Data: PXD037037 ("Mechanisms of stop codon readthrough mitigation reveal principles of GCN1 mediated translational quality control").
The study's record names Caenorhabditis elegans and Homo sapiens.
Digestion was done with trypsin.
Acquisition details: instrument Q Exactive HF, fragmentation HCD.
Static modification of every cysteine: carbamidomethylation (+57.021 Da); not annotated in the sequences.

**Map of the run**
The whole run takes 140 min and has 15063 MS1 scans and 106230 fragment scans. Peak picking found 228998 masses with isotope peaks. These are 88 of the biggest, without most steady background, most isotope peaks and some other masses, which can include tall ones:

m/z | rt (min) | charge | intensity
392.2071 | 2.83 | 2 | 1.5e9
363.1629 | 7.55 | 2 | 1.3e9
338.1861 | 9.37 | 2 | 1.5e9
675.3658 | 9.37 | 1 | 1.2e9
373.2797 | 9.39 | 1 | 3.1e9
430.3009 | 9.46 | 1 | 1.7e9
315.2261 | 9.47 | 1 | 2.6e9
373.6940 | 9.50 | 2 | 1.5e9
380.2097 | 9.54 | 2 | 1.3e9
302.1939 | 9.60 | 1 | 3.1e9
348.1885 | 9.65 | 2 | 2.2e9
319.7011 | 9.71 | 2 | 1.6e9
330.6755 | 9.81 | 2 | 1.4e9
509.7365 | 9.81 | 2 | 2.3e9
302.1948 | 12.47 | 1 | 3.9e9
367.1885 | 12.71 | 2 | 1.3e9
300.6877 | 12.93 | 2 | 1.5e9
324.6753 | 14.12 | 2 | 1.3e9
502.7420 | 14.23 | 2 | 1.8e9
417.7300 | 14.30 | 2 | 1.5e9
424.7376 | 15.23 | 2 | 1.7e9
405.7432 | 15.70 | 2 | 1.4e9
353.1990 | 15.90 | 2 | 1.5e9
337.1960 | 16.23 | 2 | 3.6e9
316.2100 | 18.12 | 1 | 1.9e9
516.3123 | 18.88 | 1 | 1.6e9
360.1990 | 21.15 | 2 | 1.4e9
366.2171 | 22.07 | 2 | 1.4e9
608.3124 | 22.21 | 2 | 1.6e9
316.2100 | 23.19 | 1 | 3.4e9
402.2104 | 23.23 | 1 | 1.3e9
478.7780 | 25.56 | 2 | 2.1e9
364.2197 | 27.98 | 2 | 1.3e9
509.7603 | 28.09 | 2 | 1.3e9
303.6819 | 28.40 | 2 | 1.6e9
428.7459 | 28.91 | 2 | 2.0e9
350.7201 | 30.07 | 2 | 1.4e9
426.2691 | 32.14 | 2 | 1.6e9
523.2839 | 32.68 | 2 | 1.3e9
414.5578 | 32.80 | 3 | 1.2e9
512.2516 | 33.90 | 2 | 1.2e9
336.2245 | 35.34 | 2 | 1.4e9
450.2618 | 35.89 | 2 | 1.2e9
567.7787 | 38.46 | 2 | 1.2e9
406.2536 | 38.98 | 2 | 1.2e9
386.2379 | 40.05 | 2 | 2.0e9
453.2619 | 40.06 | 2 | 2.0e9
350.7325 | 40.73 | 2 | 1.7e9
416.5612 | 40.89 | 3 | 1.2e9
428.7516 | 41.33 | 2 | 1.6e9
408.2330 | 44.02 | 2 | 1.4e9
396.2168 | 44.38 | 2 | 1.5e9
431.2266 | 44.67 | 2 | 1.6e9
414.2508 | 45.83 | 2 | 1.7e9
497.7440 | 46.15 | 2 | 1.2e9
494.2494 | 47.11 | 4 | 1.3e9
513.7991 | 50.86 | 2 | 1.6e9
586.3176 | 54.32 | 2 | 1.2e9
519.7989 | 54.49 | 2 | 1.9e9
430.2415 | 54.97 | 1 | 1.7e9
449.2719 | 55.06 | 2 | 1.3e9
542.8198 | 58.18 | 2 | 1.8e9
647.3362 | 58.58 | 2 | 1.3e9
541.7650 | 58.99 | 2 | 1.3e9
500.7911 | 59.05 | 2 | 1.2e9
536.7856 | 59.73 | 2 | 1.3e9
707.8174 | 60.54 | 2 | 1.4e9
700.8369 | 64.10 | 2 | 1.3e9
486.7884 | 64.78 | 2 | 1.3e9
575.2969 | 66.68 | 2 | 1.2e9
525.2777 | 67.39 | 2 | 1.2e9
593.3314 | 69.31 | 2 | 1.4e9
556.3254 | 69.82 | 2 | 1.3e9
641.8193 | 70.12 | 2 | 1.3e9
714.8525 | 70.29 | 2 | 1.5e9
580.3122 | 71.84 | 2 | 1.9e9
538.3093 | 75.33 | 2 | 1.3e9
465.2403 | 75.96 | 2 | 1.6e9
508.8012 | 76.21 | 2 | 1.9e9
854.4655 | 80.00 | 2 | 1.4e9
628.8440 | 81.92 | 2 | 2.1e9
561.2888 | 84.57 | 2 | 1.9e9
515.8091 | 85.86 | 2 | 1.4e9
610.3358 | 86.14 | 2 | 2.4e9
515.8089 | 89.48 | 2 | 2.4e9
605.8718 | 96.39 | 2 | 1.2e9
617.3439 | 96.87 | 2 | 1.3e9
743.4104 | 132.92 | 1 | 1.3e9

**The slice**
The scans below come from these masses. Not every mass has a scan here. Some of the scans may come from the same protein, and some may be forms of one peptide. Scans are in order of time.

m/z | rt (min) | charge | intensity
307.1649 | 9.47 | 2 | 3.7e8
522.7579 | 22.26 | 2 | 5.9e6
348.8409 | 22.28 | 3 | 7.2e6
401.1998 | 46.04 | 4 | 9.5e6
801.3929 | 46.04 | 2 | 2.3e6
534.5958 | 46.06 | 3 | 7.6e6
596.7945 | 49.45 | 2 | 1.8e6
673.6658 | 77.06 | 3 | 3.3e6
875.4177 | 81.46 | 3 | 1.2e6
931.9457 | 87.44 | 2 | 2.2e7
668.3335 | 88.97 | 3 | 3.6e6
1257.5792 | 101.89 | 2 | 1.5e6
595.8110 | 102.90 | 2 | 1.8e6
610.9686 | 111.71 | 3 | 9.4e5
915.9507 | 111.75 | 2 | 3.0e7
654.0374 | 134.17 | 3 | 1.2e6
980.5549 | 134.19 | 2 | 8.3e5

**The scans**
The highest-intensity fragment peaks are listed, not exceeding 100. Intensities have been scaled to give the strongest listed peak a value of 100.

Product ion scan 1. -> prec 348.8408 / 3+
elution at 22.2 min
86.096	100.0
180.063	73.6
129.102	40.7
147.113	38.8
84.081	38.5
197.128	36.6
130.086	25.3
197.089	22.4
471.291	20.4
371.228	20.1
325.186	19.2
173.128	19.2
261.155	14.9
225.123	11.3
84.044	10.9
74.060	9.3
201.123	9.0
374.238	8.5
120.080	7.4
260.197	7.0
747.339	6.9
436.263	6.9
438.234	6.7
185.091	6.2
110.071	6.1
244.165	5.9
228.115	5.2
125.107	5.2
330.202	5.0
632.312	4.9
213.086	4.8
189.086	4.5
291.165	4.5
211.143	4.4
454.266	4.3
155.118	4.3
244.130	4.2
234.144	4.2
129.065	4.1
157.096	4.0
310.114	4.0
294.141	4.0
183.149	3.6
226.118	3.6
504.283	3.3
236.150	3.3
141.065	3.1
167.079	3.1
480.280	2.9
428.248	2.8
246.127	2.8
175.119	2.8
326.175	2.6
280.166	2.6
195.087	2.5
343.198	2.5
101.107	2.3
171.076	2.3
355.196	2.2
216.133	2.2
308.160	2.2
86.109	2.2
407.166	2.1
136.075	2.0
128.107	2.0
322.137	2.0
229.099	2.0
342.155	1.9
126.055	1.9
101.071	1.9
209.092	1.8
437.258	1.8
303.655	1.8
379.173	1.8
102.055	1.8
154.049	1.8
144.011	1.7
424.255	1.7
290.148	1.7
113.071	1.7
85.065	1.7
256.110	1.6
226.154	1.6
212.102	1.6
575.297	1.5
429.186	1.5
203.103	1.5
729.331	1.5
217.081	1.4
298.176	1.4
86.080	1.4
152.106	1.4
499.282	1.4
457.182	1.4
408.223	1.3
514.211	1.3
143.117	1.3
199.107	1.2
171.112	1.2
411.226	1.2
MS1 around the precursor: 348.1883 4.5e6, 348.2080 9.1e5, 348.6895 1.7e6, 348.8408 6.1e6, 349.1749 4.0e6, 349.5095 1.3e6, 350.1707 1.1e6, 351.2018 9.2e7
Best candidate: LSPDGHFGSK
Certainty: 99%
Other contenders: none found
Peak identities:
- y1 2+, 74.060
- immonium K-NH3, 84.081
- immonium L/I, 86.096
- immonium K, 101.107
- immonium H, 110.071
- immonium F, 120.080
- y1-H2O, 129.102
- y1-NH3, 130.086
- y1, 147.113
- a2, 173.128
- b2, 201.123
- y2-H2O, 216.133
- y2, 234.144
- b3-H2O, 280.166
- y3, 291.165
- b3, 298.176
- internal-DGH, 310.114
- internal-GHF, 342.155
- internal-PDGH, 407.166
- internal-HFGS, 429.186
- y4, 438.234
- internal-DGHF, 457.182
- y5, 575.297
- y6, 632.312
- y7-H2O, 729.331
- y7, 747.339

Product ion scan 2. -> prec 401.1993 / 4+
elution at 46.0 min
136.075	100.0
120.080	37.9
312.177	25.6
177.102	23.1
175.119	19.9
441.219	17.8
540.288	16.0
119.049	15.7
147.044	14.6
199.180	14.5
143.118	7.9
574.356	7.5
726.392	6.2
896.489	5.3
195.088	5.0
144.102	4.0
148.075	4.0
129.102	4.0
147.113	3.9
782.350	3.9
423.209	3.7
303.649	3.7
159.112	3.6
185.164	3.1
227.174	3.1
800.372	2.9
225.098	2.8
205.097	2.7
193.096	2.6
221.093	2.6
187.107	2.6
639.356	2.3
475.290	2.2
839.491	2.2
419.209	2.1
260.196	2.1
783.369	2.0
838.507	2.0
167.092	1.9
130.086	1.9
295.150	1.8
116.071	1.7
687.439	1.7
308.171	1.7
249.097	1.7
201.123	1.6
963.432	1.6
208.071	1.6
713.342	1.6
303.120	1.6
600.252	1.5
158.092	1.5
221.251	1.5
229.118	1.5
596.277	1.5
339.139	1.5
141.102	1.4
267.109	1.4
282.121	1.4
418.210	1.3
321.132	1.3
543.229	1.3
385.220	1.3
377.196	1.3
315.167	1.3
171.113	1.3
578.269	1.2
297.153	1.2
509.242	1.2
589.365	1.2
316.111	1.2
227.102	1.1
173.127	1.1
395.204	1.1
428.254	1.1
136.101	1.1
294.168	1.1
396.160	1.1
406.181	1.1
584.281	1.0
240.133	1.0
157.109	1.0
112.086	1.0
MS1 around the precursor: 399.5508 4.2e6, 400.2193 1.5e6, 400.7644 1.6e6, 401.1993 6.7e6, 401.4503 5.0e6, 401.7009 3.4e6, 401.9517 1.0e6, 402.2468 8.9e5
Best candidate: YGFNSHGLSVVEHR
Certainty: 99%
Other contenders: none found
Peak identities:
- immonium R-NH3, 112.086
- immonium F, 120.080
- immonium Y, 136.075
- internal-GL-CO, 143.118
- y1-H2O, 157.109
- y1-NH3, 158.092
- internal-SV-CO, 159.112
- internal-HG-CO, 167.092
- internal-GL, 171.113
- internal-LS-CO, 173.127
- y1, 175.119
- internal-GF-CO, 177.102
- internal-SV, 187.107
- a2, 193.096
- internal-HG, 195.088
- internal-LS, 201.123
- internal-GF, 205.097
- b2, 221.093
- internal-SH, 225.098
- internal-VE, 229.118
- internal-EH-H2O, 249.097
- internal-EH, 267.109
- internal-SHG, 282.121
- y2-H2O, 294.168
- y2-NH3, 295.150
- internal-HGL, 308.171
- y2, 312.177
- internal-NSH-H2O, 321.132
- internal-NSH, 339.139
- internal-SHGL, 395.204
- internal-NSHG, 396.160
- y3-H2O, 423.209
- y3, 441.219
- y4, 540.288
- y5, 639.356
- y6, 726.392
- y8, 896.489
- b9, 963.432

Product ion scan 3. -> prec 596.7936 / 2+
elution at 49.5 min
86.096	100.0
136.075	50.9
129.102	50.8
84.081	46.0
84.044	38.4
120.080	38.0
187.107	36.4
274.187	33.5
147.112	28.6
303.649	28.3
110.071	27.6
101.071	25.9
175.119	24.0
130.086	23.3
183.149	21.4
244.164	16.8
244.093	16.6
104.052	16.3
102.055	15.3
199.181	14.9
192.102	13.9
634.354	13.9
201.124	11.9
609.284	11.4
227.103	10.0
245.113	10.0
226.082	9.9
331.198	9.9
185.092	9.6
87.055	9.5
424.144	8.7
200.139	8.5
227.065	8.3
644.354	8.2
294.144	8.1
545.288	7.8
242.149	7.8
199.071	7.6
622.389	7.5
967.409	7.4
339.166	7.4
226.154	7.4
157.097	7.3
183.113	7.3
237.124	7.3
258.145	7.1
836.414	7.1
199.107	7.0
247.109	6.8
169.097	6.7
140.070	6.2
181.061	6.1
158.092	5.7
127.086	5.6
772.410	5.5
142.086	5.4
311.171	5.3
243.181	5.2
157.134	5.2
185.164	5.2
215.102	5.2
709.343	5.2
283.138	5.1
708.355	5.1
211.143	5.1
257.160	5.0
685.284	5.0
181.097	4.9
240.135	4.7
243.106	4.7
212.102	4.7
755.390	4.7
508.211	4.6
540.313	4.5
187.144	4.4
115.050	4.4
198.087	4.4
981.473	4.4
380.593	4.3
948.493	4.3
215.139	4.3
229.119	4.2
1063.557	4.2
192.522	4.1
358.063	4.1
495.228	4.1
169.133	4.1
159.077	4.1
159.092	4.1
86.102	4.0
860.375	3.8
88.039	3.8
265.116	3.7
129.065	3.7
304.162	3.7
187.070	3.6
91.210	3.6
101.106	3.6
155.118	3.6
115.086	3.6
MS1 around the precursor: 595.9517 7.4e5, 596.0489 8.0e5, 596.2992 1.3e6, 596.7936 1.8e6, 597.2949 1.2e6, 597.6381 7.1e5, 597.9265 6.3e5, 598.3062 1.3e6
Best candidate: ENIQVGM[+15.9949]MVR
Certainty: 50%
Other contenders: ENIQVGMM[+15.9949]VR - 45%
Same sequence; the site is what is uncertain.
Peak identities under the best match:
- immonium E-H2O, 84.044
- immonium L/I, 86.096
- immonium N, 87.055
- immonium Q, 101.071
- a1, 102.055
- immonium M, 104.052
- y1-NH3, 158.092
- y1, 175.119
- b2-H2O, 226.082
- b2-NH3, 227.065
- b2, 244.093
- y2-NH3, 257.160
- y2, 274.187
- b3-H2O, 339.166
- y5-CH4SO, 545.288
- y5, 609.284
- y6-CH4SO, 644.354
- y6, 708.355
- y7-CH4SO, 772.410
- y7, 836.414

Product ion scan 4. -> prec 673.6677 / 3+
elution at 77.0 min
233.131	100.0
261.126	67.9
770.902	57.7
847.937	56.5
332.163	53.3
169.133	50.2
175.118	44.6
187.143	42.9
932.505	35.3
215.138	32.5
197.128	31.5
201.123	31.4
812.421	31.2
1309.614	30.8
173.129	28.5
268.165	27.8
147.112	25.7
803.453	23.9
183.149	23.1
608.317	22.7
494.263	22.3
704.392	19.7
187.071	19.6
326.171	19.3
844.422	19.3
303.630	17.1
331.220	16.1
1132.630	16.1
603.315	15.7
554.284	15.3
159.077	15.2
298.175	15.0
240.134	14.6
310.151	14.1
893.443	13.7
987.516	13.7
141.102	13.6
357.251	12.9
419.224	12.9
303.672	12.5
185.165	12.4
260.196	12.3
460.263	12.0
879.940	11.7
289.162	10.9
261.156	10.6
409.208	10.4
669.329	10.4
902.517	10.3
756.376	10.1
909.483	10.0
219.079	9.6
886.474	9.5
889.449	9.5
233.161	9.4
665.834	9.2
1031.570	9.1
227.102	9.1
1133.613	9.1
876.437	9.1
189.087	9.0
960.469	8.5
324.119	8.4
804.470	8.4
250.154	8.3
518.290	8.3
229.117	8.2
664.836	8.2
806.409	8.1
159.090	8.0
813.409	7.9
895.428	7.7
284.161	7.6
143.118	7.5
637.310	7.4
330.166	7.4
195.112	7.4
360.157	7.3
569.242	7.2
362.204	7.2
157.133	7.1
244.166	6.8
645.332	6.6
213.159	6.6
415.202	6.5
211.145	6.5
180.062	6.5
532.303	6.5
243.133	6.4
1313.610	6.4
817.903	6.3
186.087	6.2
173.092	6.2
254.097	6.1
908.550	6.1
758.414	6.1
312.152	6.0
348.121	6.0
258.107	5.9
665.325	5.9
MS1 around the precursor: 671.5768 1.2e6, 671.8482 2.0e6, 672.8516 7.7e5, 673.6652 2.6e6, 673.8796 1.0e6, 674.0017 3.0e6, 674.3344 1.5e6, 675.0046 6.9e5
Best candidate: M[+15.9949]LAM[+15.9949]PIDLDTLSPEERR
Certainty: 99%
Other contenders: none found
Peak identities:
- y1, 175.118
- b2-CH4SO, 197.128
- a2, 233.131
- b2, 261.126
- b3-CH4SO, 268.165
- internal-LSP, 298.175
- internal-LDT-H2O, 312.152
- internal-PID, 326.171
- internal-LDT, 330.166
- y2, 331.220
- b3, 332.163
- b4-CH4SO, 415.202
- y3, 460.263
- y8 2+, 494.263
- internal-PIDLD, 554.284
- y10 2+, 608.317
- y11 2+, 665.834
- y5-NH3, 669.329
- y13 2+, 770.902
- y14-CH4SO 2+, 812.421
- y14 2+, 844.422
- y15-CH4SO 2+, 847.937
- y15 2+, 879.940
- y7, 886.474
- y8, 987.516

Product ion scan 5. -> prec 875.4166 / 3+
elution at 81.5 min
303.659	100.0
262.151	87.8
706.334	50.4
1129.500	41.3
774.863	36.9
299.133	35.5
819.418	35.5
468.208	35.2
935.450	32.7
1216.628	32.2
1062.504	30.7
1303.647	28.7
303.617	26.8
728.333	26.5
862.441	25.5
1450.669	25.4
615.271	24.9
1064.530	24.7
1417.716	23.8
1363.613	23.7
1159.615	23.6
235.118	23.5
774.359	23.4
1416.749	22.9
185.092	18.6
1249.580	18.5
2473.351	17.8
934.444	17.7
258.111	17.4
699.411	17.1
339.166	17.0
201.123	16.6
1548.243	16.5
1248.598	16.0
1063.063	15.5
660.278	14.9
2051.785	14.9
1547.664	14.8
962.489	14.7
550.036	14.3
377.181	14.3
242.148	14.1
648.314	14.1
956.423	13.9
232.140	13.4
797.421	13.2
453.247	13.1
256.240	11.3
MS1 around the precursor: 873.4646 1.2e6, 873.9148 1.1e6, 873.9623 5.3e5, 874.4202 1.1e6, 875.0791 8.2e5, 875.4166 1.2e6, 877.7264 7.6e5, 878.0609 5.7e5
Best candidate: DAPHSEGDM[+15.9949]HLLSGPLSPNESFLR picked at isotope +2
Certainty: 60%
Other contenders: anything else - 40%
Peak identities:
- b12 2+, 660.278
- y7, 862.441
- y10, 1159.615
- y11, 1216.628
- y12, 1303.647
- y13, 1416.749

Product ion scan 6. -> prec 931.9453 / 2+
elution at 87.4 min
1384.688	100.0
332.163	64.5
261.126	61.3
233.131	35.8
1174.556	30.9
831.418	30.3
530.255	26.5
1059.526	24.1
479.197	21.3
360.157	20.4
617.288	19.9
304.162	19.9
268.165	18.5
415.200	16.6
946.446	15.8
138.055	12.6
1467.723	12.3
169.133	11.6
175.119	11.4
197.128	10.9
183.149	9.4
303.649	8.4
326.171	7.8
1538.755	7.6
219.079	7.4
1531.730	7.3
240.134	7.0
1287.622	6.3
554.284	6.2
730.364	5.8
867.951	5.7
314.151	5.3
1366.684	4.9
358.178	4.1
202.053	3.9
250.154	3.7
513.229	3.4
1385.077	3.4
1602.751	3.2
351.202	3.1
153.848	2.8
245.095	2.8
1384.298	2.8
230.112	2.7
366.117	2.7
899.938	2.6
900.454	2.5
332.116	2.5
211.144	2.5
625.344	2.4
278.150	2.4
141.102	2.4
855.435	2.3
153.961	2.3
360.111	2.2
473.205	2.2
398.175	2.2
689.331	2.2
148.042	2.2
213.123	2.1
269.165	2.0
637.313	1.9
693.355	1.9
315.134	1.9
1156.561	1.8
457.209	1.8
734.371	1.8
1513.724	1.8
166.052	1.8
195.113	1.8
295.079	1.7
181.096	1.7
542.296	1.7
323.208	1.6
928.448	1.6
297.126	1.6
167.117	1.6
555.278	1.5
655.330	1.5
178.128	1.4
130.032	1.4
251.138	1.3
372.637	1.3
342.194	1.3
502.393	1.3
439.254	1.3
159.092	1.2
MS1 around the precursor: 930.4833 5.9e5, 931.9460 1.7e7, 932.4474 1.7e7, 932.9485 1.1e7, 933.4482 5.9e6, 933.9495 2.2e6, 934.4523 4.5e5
Against scan 4, this peptide measures about 156.11 Da lighter. Recurring here: scan 4's b2, b3 and y1. Moved by the same mass: scan 4's y3 to 304.162 (y2 here), y7 to 730.364 (y6 here), y8 to 831.418 (y7 here).
Best candidate: M[+15.9949]LAM[+15.9949]PIDLDTLSPEER
Certainty: 99%
Other contenders: none found
Peak identities:
- y1, 175.119
- internal-PI-CO, 183.149
- b2-CH4SO, 197.128
- internal-PI, 211.144
- internal-AM[+15.9949], 219.079
- a2, 233.131
- internal-M[+15.9949]P, 245.095
- b2, 261.126
- b3-CH4SO, 268.165
- y2, 304.162
- b3-H2O, 314.151
- internal-PID, 326.171
- b3, 332.163
- internal-M[+15.9949]PI, 358.178
- b4-CH4SO, 415.200
- internal-PIDL, 439.254
- internal-M[+15.9949]PID, 473.205
- b4, 479.197
- y4-NH3, 513.229
- y4, 530.255
- internal-PIDLD, 554.284
- y5, 617.288
- internal-PIDLDT, 655.330
- b6, 689.331
- y6, 730.364
- y7, 831.418
- y8, 946.446
- y9, 1059.526
- y10, 1174.556
- y12-H2O, 1366.684
- y12, 1384.688
- y13-CH4SO, 1467.723
- y13-H2O, 1513.724
- y13, 1531.730
- y14-CH4SO, 1538.755
- y14, 1602.751

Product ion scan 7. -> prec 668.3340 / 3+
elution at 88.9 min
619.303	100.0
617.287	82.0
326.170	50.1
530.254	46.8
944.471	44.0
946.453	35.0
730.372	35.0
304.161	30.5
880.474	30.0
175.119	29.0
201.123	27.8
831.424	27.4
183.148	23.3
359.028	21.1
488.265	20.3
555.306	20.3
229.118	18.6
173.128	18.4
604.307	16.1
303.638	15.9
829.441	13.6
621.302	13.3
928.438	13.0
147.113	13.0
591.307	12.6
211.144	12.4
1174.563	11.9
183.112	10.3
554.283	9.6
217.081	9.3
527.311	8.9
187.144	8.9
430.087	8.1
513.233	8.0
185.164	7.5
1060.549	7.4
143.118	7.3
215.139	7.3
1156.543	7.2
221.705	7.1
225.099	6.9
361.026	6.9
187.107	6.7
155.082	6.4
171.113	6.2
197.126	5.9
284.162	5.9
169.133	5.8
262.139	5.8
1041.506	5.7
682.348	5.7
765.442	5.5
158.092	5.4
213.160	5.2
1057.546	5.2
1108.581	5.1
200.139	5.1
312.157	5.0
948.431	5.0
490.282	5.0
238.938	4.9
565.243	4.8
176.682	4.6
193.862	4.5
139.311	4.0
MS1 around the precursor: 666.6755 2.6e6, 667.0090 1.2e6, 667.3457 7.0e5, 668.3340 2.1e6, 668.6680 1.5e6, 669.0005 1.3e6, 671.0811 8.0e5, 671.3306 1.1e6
Against scan 6, this peptide measures about 140.10 Da heavier. Shared peaks include scan 6's y1, y2, y4, y5, y6, y7, y8 and y10. Moved by the same mass: that scan's b4 to 619.303 (b5 here), b6 to 829.441 (b7 here).
Best candidate: RM[+15.9949]LAMPIDLDTLSPEER
Certainty: 95%
Other contenders: none found
Peak identities:
- y1-NH3, 158.092
- internal-LS-CO, 173.128
- y1, 175.119
- internal-LS-H2O, 183.112
- internal-PI-CO, 183.148
- internal-TL-CO, 187.144
- internal-TL-H2O, 197.126
- internal-LS, 201.123
- internal-PI, 211.144
- internal-TL, 215.139
- internal-DT, 217.081
- internal-ID, 229.118
- y2, 304.161
- internal-PID, 326.170
- b4, 488.265
- y4-NH3, 513.233
- y4, 530.254
- internal-PIDLD, 554.283
- b5-CH4SO, 555.306
- a5, 591.307
- y5, 617.287
- b5, 619.303
- y6, 730.372
- b7-CH4SO, 765.442
- b7, 829.441
- y7, 831.424
- b8-CH4SO, 880.474
- y8-H2O, 928.438
- b8, 944.471
- y8, 946.453
- y9-H2O, 1041.506
- b9, 1057.546
- b10-CH4SO, 1108.581
- y10-H2O, 1156.543
- y10, 1174.563

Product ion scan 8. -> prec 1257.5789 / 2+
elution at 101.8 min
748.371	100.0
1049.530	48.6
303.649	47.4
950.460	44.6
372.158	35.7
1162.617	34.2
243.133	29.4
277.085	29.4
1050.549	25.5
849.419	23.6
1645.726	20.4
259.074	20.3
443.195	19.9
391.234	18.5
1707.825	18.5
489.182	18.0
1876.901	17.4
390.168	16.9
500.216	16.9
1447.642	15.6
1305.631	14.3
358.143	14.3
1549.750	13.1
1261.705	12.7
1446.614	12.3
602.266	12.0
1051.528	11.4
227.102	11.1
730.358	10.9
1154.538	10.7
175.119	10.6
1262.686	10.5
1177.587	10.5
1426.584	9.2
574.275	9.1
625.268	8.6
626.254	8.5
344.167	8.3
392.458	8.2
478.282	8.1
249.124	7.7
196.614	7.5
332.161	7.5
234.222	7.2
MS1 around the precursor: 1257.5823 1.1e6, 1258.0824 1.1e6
Best candidate: EM[+15.9949]LAGCGAGTCQVIVTTPMEMLK picked at isotope +1
Certainty: 99%
Other contenders: none found
Peak identities:
- b2-H2O, 259.074
- b2, 277.085
- internal-M[+15.9949]LA, 332.161
- internal-PME, 358.143
- b3-H2O, 372.158
- b3, 390.168
- y3, 391.234
- b4-H2O, 443.195
- internal-PMEM, 489.182
- b5-H2O, 500.216
- internal-PMEML, 602.266
- y6-H2O, 730.358
- y6, 748.371
- y7, 849.419
- y8, 950.460
- y9, 1049.530
- y10, 1162.617
- y11, 1261.705
- b14-H2O, 1446.614
- y13, 1549.750
- y15, 1707.825

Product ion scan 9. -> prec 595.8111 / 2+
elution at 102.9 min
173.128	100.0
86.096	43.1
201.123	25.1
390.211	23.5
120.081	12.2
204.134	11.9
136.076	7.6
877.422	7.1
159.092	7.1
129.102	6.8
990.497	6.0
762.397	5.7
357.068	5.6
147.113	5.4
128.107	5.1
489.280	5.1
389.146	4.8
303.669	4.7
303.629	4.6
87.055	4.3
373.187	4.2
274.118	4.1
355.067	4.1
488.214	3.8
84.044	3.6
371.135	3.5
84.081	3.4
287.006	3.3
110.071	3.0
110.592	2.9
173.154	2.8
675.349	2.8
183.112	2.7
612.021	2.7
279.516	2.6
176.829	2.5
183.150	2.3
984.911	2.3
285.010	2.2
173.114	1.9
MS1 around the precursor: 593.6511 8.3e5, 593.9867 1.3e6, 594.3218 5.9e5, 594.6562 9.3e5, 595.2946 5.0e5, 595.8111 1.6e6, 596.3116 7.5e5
Best candidate: SILDSWVWGK
Certainty: 99%
Other contenders: none found
Peak identities:
- immonium K-NH3, 84.081
- immonium L/I, 86.096
- y1-H2O, 129.102
- y1, 147.113
- immonium W, 159.092
- a2, 173.128
- b2-H2O, 183.112
- b2, 201.123
- y2, 204.134
- internal-SW, 274.118
- internal-DSW-H2O, 371.135
- y3-NH3, 373.187
- internal-DSW, 389.146
- y3, 390.211
- internal-DSWV, 488.214
- y4, 489.280
- y5, 675.349
- y6, 762.397
- y7, 877.422
- y8, 990.497

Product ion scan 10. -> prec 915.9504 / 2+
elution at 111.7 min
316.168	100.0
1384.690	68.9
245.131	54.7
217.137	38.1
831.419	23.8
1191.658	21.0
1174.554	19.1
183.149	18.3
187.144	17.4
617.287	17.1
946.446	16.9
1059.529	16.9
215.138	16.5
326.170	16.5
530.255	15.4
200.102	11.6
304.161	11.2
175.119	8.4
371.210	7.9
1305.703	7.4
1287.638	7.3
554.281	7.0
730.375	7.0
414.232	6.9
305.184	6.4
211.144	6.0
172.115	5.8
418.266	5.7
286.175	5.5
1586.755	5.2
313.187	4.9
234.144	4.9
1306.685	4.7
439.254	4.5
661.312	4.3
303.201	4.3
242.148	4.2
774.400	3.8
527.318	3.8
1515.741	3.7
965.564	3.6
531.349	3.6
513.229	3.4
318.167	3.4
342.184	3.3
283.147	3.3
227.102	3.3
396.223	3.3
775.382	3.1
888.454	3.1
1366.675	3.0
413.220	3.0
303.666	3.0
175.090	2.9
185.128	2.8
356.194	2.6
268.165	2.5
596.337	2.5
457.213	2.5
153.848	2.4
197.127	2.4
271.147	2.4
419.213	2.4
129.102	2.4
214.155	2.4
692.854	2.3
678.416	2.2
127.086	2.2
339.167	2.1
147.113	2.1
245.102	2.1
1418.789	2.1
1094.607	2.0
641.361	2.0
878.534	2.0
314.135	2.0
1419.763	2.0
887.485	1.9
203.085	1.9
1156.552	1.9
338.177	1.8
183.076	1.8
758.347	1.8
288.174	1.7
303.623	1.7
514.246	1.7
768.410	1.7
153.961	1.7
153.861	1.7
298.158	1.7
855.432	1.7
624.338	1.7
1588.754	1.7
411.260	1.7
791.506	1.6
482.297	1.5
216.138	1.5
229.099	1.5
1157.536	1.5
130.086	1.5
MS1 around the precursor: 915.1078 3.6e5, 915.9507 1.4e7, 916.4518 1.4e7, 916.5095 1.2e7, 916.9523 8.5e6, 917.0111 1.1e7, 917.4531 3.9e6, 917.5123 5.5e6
Against scan 6, this peptide measures about 31.99 Da lighter. The peaks in common include scan 6's y4, y5, y6, y7, y8, y9, y10 and y12.
Best candidate: MLAMPIDLDTLSPEER
Certainty: 99%
Other contenders: none found
Peak identities:
- internal-AM-CO, 175.090
- y1, 175.119
- internal-PI-CO, 183.149
- internal-LA, 185.128
- internal-AM, 203.085
- internal-PI, 211.144
- a2, 217.137
- internal-PE, 227.102
- internal-MP, 229.099
- b2, 245.131
- a3, 288.174
- b3-H2O, 298.158
- y2, 304.161
- internal-SPE, 314.135
- b3, 316.168
- internal-PID, 326.170
- internal-MPI, 342.184
- internal-LAMP, 413.220
- internal-PIDL, 439.254
- internal-MPID, 457.213
- y4-NH3, 513.229
- y4, 530.255
- internal-PIDLD, 554.281
- y5, 617.287
- y12 2+, 692.854
- y6, 730.375
- y7, 831.419
- y8, 946.446
- y9, 1059.529
- y10-H2O, 1156.552
- y10-NH3, 1157.536
- y10, 1174.554
- y11, 1287.638
- y12-H2O, 1366.675
- y12, 1384.690
- y13, 1515.741
- y14, 1586.755
Probable second peptide in the scan: TLAQLNPESSLFIIASK (2+, m/z 916.51): y1 147.113, b2 215.138, y2 234.144, b3 286.175, y3 305.184, b4 414.232, y4 418.266, b5 527.318, y5 531.349, b6 641.361, y6 678.416, y8 878.534, y9 965.564, y10 1094.607, y11 1191.658, y12 1305.703, y13 1418.789

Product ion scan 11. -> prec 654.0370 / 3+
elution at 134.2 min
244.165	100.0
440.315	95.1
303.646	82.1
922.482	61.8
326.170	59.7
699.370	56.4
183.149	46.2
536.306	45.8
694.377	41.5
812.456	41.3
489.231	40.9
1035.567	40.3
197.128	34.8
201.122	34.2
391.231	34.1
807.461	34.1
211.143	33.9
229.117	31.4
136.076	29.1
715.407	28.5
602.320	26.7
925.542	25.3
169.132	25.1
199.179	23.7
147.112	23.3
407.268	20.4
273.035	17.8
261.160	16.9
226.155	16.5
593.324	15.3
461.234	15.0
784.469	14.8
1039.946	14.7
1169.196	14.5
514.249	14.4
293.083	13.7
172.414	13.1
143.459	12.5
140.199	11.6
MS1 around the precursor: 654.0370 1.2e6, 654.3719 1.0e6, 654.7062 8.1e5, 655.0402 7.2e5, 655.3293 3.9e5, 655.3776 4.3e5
Best candidate: PLPVEYLIIDITTTFPK
Certainty: 99%
Other contenders: none found
Peak identities:
- immonium Y, 136.076
- y1, 147.112
- internal-PV-CO, 169.132
- a2, 183.149
- internal-PV, 197.128
- internal-VE-CO, 201.122
- b2, 211.143
- y2-H2O, 226.155
- internal-VE, 229.117
- y2, 244.165
- internal-PVE, 326.170
- y3, 391.231
- b4, 407.268
- internal-PVEY, 489.231
- b5, 536.306
- y5, 593.324
- internal-PVEYL, 602.320
- y6, 694.377
- b6, 699.370
- y7, 807.461
- b7, 812.456
- y8, 922.482
- b8, 925.542
- y9, 1035.567

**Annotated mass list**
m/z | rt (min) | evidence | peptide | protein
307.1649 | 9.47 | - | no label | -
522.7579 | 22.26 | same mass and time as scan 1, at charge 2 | LSPDGHFGSK | NPLOC4
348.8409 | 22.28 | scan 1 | LSPDGHFGSK | NPLOC4
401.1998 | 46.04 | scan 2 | YGFNSHGLSVVEHR | DHODH
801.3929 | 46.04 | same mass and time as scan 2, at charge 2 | YGFNSHGLSVVEHR | DHODH
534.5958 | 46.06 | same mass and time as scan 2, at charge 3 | YGFNSHGLSVVEHR | DHODH
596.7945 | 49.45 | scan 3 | ENIQVGM[+15.9949]MVR (site uncertain) | HERC2
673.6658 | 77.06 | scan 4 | M[+15.9949]LAM[+15.9949]PIDLDTLSPEERR | MRPL55
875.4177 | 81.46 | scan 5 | DAPHSEGDM[+15.9949]HLLSGPLSPNESFLR picked at isotope +2 (uncertain) | HERC2, if the peptide is right
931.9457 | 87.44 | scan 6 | M[+15.9949]LAM[+15.9949]PIDLDTLSPEER | MRPL55
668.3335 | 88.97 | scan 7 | RM[+15.9949]LAMPIDLDTLSPEER | MRPL55
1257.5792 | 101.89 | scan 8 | EM[+15.9949]LAGCGAGTCQVIVTTPMEMLK picked at isotope +1 | SLC25A22
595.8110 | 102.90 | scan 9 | SILDSWVWGK | HERC2
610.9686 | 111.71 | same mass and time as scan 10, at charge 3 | MLAMPIDLDTLSPEER | MRPL55
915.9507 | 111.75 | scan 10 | MLAMPIDLDTLSPEER | MRPL55
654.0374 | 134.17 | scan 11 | PLPVEYLIIDITTTFPK | NPLOC4
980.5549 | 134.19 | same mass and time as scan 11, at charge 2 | PLPVEYLIIDITTTFPK | NPLOC4

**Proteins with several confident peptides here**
- Scans 1 and 11: 2 peptides of Nuclear protein localization protein 4 homolog (NPLOC4, Q8TAT6, Homo sapiens). These scans cover residues 357-366 and 442-458 of its 608 residues.
- Scans 3 and 9: 2 peptides of E3 ubiquitin-protein ligase HERC2 (HERC2, O95714, Homo sapiens). These scans cover residues 96-105 and 2569-2578 of its 4834 residues. Scan 5 may belong here too.
- Scans 4, 6, 7 and 10: 3 peptides of Large ribosomal subunit protein mL55 (MRPL55, Q7Z7F7, Homo sapiens). These scans cover residues 73-90 of its 128 residues.